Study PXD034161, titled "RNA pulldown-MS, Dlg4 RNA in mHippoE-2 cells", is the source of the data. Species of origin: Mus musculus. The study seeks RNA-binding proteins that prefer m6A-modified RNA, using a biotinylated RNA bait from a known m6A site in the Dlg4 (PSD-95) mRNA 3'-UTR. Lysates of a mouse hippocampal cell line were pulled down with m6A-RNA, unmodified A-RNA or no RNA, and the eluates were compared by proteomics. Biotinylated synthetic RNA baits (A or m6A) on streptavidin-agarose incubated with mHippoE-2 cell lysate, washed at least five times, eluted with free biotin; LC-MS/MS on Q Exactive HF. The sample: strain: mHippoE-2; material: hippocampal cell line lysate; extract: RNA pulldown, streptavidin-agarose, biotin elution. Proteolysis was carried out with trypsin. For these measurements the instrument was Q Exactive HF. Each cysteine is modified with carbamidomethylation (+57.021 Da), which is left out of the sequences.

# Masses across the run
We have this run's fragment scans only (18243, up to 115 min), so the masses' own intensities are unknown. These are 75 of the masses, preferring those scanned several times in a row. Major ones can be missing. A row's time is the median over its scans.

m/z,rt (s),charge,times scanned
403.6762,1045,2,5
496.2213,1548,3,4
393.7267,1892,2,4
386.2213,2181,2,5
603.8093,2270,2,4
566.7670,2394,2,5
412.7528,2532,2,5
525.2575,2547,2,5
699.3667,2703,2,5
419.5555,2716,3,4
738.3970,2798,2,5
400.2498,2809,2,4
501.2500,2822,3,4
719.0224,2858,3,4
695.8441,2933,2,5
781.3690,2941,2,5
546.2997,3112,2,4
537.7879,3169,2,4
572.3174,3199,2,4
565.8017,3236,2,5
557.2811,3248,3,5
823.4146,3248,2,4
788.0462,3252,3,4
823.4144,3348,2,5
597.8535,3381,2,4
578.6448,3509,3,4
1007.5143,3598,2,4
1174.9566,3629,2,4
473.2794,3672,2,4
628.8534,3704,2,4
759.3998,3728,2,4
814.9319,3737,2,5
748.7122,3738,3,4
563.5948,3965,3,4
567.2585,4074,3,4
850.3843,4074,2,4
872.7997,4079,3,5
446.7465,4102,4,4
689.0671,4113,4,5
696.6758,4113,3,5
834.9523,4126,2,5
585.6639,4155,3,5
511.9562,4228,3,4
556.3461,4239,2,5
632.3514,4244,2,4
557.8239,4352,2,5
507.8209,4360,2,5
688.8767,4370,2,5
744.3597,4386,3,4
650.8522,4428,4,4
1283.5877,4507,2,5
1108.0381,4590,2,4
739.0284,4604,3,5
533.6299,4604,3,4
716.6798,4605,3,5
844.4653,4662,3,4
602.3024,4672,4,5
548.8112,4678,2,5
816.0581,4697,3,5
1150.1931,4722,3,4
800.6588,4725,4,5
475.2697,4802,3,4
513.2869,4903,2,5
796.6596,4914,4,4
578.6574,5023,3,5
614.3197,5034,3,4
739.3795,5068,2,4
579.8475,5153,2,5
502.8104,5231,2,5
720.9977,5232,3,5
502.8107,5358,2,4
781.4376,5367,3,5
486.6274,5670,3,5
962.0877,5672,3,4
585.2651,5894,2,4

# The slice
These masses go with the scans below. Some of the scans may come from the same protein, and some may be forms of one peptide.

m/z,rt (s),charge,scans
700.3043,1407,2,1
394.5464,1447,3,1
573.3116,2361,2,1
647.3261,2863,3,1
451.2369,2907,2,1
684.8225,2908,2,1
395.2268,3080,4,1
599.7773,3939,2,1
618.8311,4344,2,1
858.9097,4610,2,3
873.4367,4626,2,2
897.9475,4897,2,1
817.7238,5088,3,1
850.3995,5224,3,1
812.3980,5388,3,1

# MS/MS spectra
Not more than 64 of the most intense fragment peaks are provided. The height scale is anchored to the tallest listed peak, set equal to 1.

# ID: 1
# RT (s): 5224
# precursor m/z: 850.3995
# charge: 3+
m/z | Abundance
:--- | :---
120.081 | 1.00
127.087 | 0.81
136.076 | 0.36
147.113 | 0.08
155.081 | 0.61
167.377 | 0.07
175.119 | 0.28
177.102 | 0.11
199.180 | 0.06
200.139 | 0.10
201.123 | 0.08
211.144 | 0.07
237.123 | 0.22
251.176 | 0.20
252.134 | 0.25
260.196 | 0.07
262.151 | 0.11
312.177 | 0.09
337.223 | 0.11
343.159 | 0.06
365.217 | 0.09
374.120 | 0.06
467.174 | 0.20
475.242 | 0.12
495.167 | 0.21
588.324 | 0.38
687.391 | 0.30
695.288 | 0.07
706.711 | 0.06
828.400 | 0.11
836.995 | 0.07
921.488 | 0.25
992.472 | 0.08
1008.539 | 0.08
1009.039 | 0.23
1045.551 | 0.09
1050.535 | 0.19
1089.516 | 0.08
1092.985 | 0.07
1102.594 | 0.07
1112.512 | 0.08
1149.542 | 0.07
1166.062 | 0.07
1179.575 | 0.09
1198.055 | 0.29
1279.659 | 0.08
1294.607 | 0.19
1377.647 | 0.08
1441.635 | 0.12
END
Best match: GPPLSEGEELVM[+15.9949]DEEAYVLYHR [near certain, 99%]
Fragment ions:
- 175.119: y1
- 312.177: y2
- 475.242: y3
- 588.324: y4
- 687.391: y5
- 921.488: y7
- 1050.535: y8
- 1179.575: y9
- 1294.607: y10
- 1441.635: y11
- 1092.985: y18++
- 1198.055: y20++
- 155.081: b2
- 252.134: b3
- 365.217: b4
- 1377.647: y11-CH4SO
- 1166.062: y20-CH4SO++
- 127.087: a2
- 337.223: a4
- 201.123: internal LS
- 211.144: internal PL
- 374.120: internal DEE
- 136.076: Y immonium

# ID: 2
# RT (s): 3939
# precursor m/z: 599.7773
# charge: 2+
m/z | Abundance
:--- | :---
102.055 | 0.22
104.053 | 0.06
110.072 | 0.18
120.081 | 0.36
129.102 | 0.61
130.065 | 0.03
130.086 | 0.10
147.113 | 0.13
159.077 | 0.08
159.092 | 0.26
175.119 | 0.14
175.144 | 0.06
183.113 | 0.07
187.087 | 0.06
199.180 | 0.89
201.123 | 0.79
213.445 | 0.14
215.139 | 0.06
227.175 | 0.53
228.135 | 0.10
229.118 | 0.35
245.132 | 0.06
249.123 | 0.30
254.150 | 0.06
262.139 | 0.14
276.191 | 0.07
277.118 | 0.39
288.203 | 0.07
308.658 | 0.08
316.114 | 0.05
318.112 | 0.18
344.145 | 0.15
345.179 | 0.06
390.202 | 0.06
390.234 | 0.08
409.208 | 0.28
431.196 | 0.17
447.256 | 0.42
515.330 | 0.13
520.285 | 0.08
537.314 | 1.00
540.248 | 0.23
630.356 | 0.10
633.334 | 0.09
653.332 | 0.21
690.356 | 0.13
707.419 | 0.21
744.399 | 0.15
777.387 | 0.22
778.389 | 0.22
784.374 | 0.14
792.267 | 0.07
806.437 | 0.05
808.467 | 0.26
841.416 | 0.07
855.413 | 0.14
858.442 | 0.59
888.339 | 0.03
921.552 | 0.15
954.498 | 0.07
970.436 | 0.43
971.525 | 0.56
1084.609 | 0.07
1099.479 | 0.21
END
Best match: VEDAMLMFDK [near certain, 99%]
Fragment ions:
- 147.113: y1
- 262.139: y2
- 409.208: y3
- 540.248: y4
- 653.332: y5
- 784.374: y6
- 855.413: y7
- 970.436: y8
- 1099.479: y9
- 229.118: b2
- 344.145: b3
- 129.102: y1-H2O
- 130.086: y1-NH3
- 201.123: a2
- 316.114: internal EDA
- 318.112: internal DAM
- 431.196: internal DAML
- 102.055: E immonium
- 104.053: M immonium
- 120.081: F immonium

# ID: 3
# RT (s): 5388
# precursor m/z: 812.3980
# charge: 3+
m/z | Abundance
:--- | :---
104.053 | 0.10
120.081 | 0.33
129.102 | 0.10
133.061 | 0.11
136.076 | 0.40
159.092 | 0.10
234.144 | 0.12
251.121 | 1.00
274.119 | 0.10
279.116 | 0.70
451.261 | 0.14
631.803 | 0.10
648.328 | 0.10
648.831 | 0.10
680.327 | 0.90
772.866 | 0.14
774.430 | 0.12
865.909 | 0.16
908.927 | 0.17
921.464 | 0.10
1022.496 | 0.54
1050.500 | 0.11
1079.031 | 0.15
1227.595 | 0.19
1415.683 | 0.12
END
Best match: MFIGGLSWQTSPDSLRDYFSK [very likely, 90%]
Fragment ions:
- 234.144: y2
- 1227.595: y10
- 1415.683: y12
- 908.927: y15++
- 1022.496: y18++
- 1079.031: y19++
- 279.116: b2
- 129.102: y1-H2O
- 251.121: a2
- 274.119: internal SW
- 104.053: M immonium
- 120.081: F immonium
- 136.076: Y immonium
- 159.092: W immonium

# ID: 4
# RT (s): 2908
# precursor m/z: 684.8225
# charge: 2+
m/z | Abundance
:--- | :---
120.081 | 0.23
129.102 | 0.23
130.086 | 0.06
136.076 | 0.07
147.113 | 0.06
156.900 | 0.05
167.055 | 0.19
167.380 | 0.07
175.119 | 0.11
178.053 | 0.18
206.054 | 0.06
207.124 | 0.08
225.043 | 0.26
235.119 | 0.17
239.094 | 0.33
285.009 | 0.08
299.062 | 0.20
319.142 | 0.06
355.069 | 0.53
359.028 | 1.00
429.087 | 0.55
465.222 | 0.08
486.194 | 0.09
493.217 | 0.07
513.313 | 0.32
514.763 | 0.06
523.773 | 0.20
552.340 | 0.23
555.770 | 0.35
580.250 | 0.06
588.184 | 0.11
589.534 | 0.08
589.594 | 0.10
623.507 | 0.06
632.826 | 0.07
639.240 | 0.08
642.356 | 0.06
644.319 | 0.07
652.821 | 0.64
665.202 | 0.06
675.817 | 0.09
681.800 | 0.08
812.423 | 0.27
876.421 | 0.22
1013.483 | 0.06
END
Best match: [-17.0265]-QFPHSM[+15.9949]EPQLR [near certain, 99%]
Fragment ions:
- 175.119: y1
- 513.313: y4
- 642.356: y5
- 876.421: y7
- 1013.483: y8
- 555.770: y9++
- 493.217: b4
- 580.250: b5
- 812.423: y7-CH4SO
- 523.773: y9-CH4SO++
- 465.222: a4
- 652.821: parent-CH4SO++
- 675.817: parent-H2O++
- 120.081: F immonium

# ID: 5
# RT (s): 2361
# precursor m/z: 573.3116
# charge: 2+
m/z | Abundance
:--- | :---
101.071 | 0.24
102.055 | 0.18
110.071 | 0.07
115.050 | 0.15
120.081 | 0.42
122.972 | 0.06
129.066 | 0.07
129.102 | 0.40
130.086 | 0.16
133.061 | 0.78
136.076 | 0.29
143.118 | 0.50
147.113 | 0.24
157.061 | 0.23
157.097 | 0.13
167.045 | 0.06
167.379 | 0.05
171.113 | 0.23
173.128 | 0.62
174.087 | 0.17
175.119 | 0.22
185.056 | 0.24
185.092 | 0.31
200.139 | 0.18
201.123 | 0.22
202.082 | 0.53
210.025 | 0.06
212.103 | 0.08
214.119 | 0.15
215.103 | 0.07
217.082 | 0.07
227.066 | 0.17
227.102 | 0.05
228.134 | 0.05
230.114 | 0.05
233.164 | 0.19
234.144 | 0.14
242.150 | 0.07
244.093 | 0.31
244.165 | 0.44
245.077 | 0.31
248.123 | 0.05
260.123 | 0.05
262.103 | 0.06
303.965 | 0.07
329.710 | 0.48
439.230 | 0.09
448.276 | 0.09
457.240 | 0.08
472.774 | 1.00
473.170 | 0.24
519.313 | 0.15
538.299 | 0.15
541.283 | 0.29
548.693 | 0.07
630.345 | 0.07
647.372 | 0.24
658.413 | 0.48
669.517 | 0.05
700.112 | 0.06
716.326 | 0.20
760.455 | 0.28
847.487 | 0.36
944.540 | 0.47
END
Best match: SNPSIQATLSK [near certain, 99%]
Fragment ions:
- 147.113: y1
- 234.144: y2
- 448.276: y4
- 519.313: y5
- 647.372: y6
- 760.455: y7
- 847.487: y8
- 944.540: y9
- 472.774: y9++
- 202.082: b2
- 129.102: y1-H2O
- 130.086: y1-NH3
- 630.345: y6-NH3
- 185.056: b2-NH3
- 174.087: a2
- 101.071: Q immonium

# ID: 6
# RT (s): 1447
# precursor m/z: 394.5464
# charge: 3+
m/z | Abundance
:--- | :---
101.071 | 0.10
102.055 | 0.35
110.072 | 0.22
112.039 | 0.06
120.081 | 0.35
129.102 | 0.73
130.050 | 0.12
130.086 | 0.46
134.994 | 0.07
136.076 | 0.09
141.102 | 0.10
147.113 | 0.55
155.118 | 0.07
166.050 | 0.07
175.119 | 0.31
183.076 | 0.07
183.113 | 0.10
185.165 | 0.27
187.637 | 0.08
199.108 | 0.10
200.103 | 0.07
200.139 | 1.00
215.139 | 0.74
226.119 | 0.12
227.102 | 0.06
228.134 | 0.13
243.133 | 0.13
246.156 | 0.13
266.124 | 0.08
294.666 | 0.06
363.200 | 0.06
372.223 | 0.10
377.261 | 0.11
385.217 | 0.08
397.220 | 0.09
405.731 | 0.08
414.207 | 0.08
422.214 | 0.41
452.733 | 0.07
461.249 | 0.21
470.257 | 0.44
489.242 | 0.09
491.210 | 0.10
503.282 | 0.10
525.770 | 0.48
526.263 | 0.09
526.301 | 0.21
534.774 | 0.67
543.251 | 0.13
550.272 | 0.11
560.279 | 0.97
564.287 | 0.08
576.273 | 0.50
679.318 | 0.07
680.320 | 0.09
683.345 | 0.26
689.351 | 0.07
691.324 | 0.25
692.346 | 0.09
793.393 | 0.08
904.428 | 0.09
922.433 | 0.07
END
Best match: LEEQRPGPQK [very likely, 90%]
Fragment ions:
- 147.113: y1
- 372.223: y3
- 526.301: y5
- 405.731: y7++
- 470.257: y8++
- 534.774: y9++
- 243.133: b2
- 129.102: y1-H2O
- 130.086: y1-NH3
- 397.220: y7-NH3++
- 461.249: y8-H2O++
- 525.770: y9-H2O++
- 526.263: y9-NH3++
- 215.139: a2
- 414.207: internal EQR
- 543.251: internal EEQR
- 101.071: Q immonium
- 102.055: E immonium

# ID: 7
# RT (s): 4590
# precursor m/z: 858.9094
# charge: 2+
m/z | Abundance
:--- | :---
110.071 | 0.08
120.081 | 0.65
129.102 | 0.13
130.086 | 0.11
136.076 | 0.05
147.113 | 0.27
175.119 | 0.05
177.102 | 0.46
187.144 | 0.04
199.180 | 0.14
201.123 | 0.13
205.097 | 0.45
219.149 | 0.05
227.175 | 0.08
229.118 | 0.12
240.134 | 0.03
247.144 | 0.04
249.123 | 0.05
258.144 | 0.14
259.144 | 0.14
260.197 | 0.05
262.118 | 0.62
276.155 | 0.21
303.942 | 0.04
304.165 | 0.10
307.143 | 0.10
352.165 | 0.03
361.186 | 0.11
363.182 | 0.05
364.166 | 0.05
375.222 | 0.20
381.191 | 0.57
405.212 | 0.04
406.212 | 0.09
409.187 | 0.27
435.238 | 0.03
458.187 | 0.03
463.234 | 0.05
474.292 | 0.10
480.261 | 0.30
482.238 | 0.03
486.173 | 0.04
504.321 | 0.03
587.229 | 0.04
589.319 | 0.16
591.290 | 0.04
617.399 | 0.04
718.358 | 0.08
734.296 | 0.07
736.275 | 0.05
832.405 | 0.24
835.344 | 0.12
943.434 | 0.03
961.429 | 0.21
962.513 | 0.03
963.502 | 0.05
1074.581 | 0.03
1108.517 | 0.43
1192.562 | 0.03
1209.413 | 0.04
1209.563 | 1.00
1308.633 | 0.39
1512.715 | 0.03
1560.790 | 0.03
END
Best match: GFGFVTFENEDVVEK [near certain, 99%]
Fragment ions:
- 147.113: y1
- 276.155: y2
- 375.222: y3
- 474.292: y4
- 589.319: y5
- 718.358: y6
- 832.405: y7
- 1108.517: y9
- 1209.563: y10
- 1308.633: y11
- 1512.715: y13
- 205.097: b2
- 262.118: b3
- 409.187: b4
- 129.102: y1-H2O
- 130.086: y1-NH3
- 258.144: y2-H2O
- 943.434: y8-H2O
- 591.290: b6-H2O
- 177.102: a2
- 381.191: a4
- 201.123: internal VT
- 219.149: internal FV-CO
- 229.118: internal VE
- 247.144: internal FV
- 249.123: internal TF
- 304.165: internal GFV
- 352.165: internal FGF
- 405.212: internal GFVT
- 458.187: internal NEDV
- 120.081: F immonium

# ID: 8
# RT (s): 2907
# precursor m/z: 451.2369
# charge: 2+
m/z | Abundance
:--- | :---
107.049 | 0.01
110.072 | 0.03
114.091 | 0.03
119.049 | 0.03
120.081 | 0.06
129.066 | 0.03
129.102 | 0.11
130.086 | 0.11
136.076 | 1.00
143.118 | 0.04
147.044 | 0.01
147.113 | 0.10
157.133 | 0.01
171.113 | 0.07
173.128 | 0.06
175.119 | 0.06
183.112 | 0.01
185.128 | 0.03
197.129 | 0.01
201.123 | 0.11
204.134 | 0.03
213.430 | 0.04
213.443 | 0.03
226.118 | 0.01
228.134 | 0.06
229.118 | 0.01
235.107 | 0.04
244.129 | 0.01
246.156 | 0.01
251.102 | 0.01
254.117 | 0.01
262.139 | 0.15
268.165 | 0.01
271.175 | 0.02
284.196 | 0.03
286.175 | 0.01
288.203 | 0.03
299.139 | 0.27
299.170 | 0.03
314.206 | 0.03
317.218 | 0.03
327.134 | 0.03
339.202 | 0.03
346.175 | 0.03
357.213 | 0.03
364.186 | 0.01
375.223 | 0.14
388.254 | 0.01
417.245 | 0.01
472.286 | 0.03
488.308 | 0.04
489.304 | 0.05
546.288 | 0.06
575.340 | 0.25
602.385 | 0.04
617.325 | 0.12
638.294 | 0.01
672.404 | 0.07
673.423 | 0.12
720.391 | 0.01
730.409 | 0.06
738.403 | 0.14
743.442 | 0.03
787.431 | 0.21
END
Best match: YYSILDK [near certain, 99%]
Fragment ions:
- 147.113: y1
- 262.139: y2
- 375.223: y3
- 488.308: y4
- 575.340: y5
- 738.403: y6
- 327.134: b2
- 129.102: y1-H2O
- 130.086: y1-NH3
- 244.129: y2-H2O
- 357.213: y3-H2O
- 720.391: y6-H2O
- 299.139: a2
- 173.128: internal SI-CO
- 183.112: internal SI-H2O
- 201.123: internal SI
- 229.118: internal LD
- 251.102: internal YS
- 314.206: internal SIL
- 346.175: internal YSI-H2O
- 364.186: internal YSI
- 136.076: Y immonium
Apparently also in the isolation window: IGLAEEIR (2+), giving b2 171.113, y1 175.119, b3 284.196, y2 288.203, y3 417.245, y4 546.288, y5 617.325, y6 730.409, y7 787.431

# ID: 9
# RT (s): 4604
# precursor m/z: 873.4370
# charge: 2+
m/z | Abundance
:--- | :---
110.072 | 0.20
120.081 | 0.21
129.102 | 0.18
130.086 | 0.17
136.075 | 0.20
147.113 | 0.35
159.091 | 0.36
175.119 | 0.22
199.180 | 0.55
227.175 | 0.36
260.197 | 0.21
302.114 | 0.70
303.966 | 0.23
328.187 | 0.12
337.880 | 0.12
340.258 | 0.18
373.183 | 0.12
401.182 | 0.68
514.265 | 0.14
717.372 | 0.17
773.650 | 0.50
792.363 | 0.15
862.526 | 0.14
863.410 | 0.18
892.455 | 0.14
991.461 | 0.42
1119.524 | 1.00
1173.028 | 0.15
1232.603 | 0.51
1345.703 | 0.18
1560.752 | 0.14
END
Best match: none found

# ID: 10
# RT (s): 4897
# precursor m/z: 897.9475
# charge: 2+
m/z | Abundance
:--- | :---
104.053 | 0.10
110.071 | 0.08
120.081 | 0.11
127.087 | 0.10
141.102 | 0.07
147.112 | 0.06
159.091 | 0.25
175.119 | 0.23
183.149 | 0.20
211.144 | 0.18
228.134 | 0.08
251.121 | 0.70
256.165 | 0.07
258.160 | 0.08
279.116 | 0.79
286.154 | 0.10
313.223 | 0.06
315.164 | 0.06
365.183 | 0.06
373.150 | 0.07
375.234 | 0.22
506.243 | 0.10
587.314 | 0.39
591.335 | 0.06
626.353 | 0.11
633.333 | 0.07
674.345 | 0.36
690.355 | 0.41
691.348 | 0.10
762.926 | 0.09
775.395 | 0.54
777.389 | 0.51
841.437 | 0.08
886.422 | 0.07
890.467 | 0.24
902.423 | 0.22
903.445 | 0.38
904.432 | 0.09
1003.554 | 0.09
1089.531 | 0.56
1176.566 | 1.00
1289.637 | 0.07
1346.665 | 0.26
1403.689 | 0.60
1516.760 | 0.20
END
Compared with scan 3, this peptide measures about 640.29 Da lighter. Shared peaks include that scan's b2. Shifted by that mass: that scan's y10 to 587.314 (y5 here), y12 to 775.395 (y7 here).
Best match: MFIGGLSWQTSPDSLR [near certain, 99%]
Fragment ions:
- 175.119: y1
- 375.234: y3
- 587.314: y5
- 674.345: y6
- 775.395: y7
- 903.445: y8
- 1089.531: y9
- 1176.566: y10
- 1289.637: y11
- 1346.665: y12
- 1403.689: y13
- 1516.760: y14
- 279.116: b2
- 506.243: b5
- 886.422: y8-NH3
- 251.121: a2
- 228.134: internal IGG
- 315.164: internal GGLS
- 104.053: M immonium
- 120.081: F immonium
- 159.091: W immonium

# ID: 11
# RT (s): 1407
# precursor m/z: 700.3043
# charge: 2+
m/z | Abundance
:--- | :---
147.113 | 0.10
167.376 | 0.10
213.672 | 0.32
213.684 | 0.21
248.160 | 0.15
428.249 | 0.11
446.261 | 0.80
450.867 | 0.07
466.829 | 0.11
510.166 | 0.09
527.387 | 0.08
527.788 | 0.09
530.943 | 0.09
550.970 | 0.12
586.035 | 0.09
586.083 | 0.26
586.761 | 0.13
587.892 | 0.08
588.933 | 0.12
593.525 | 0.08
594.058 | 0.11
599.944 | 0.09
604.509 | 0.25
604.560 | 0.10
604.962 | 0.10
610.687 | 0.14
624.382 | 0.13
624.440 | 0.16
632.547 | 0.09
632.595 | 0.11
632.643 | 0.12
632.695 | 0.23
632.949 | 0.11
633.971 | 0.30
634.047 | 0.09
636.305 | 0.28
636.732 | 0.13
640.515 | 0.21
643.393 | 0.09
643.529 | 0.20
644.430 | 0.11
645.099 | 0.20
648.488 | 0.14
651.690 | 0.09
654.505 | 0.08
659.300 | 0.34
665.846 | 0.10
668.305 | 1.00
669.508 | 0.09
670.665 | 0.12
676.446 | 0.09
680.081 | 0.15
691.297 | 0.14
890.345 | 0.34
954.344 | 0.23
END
Best match: ECM[+15.9949]VM[+15.9949]RDPTTK [very likely, 90%]
Fragment ions:
- 147.113: y1
- 248.160: y2
- 446.261: y4
- 954.344: b7
- 428.249: y4-H2O
- 890.345: b7-CH4SO
- 668.305: parent-CH4SO++
- 691.297: parent-H2O++

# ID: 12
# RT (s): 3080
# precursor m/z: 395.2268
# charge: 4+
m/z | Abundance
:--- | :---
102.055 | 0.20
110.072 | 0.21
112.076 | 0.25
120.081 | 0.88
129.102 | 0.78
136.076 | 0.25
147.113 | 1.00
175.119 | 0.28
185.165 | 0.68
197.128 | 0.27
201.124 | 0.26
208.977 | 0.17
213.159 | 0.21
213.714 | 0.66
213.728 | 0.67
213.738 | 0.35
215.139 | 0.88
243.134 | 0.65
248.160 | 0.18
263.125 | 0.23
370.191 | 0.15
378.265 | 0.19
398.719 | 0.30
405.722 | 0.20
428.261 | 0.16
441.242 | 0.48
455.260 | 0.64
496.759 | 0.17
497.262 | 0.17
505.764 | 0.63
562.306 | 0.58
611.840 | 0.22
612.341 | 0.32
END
Best match: LELVLEAHRPICK [near certain, 99%]
Fragment ions:
- 147.113: y1
- 405.722: y6++
- 441.242: y7++
- 505.764: y8++
- 562.306: y9++
- 611.840: y10++
- 243.134: b2
- 129.102: y1-H2O
- 496.759: y8-H2O++
- 215.139: a2
- 102.055: E immonium
- 110.072: H immonium
- 497.262: y8-H2O++ M+1
- 612.341: y10++ M+1

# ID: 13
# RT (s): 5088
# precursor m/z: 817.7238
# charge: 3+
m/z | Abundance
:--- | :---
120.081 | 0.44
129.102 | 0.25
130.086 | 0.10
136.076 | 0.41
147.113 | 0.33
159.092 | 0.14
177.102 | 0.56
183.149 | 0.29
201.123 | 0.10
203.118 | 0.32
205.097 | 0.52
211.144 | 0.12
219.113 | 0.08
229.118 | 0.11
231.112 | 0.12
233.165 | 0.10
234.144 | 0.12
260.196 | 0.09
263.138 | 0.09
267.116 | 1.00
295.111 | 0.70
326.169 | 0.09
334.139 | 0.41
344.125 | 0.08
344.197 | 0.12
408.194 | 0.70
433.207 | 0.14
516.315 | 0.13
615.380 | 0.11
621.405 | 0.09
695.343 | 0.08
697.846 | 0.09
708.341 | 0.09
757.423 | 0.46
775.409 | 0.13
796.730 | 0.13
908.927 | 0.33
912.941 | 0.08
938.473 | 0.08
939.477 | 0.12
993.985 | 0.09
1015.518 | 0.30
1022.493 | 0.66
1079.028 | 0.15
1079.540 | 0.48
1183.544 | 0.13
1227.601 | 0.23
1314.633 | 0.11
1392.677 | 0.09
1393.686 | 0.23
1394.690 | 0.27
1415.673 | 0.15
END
Relative to scan 3, this peptide measures about 15.98 Da heavier. Recurring here: scan 3's y2, y10, y12, y15++, y18++ and y19++.
Best match: M[+15.9949]FIGGLSWQTSPDSLRDYFSK [near certain, 99%]
Fragment ions:
- 147.113: y1
- 234.144: y2
- 1015.518: y8
- 1227.601: y10
- 1314.633: y11
- 1415.673: y12
- 708.341: y12++
- 908.927: y15++
- 993.985: y17++
- 1022.493: y18++
- 1079.028: y19++
- 295.111: b2
- 408.194: b3
- 129.102: y1-H2O
- 130.086: y1-NH3
- 231.112: b2-CH4SO
- 344.197: b3-CH4SO
- 267.116: a2
- 201.123: internal LS
- 120.081: F immonium
- 136.076: Y immonium
- 159.092: W immonium

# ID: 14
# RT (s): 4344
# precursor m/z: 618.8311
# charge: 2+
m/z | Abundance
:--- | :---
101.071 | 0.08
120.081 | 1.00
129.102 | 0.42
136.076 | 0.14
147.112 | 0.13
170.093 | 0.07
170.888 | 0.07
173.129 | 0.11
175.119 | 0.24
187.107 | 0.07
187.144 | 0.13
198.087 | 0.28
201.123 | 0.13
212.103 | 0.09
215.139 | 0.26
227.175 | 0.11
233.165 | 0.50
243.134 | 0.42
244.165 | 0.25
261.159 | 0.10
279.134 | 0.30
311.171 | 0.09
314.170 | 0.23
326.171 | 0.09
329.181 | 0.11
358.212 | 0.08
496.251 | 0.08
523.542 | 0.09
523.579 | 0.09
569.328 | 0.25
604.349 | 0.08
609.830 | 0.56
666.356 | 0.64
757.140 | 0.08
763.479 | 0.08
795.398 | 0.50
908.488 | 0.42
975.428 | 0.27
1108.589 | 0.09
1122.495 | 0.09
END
Best match: QSILEGLSFSR [near certain, 99%]
Fragment ions:
- 175.119: y1
- 496.251: y4
- 666.356: y6
- 795.398: y7
- 908.488: y8
- 1108.589: y10
- 329.181: b3
- 198.087: b2-H2O
- 311.171: b3-H2O
- 101.071: a1
- 609.830: parent-H2O++
- 173.129: internal SI-CO
- 201.123: internal SI
- 215.139: internal LE-CO
- 227.175: internal IL
- 243.134: internal LE
- 120.081: F immonium

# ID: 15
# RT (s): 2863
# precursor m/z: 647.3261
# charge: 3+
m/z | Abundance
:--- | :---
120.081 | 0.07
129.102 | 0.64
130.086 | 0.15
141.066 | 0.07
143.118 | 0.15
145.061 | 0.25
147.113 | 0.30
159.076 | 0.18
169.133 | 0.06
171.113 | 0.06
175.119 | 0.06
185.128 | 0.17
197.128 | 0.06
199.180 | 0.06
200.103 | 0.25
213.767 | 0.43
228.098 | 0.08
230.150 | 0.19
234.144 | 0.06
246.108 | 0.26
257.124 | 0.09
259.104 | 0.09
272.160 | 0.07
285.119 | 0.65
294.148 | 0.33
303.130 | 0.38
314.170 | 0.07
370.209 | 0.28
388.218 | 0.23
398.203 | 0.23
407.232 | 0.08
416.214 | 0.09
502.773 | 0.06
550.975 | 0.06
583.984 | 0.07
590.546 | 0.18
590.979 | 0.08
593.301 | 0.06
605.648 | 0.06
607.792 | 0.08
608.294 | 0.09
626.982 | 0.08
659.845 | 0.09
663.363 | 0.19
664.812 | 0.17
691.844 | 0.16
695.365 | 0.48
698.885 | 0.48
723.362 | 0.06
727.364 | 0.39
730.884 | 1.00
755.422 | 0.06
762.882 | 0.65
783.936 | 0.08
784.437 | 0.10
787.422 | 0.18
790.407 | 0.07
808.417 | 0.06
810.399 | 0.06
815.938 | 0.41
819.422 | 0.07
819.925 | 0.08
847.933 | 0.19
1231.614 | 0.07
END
Best match: unidentified

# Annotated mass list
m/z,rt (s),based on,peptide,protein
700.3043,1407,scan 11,ECM[+15.9949]VM[+15.9949]RDPTTK,Msi2
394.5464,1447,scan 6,LEEQRPGPQK,Rap1gap2
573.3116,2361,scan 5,SNPSIQATLSK,Crtc3
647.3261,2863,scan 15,unknown,-
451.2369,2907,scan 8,YYSILDK,Arhgap42
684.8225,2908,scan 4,[-17.0265]-QFPHSM[+15.9949]EPQLR,Mrto4
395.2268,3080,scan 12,LELVLEAHRPICK,Fosl1
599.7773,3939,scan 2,VEDAMLMFDK,Msi2
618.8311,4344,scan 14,QSILEGLSFSR,FAM120A
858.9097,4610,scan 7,GFGFVTFENEDVVEK,Msi2
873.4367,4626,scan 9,unknown,-
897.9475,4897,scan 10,MFIGGLSWQTSPDSLR,Msi2
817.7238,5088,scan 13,M[+15.9949]FIGGLSWQTSPDSLRDYFSK,Msi2
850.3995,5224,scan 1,GPPLSEGEELVM[+15.9949]DEEAYVLYHR,Grwd1
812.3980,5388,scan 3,MFIGGLSWQTSPDSLRDYFSK,Msi2

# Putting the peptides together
- Scans 2, 3, 7, 10, 11 and 13: 5 peptides of RNA-binding protein Musashi homolog 2 (Msi2, Q920Q6). These scans cover residues 23-43, 49-59, 136-145 and 152-166 of its 346 residues.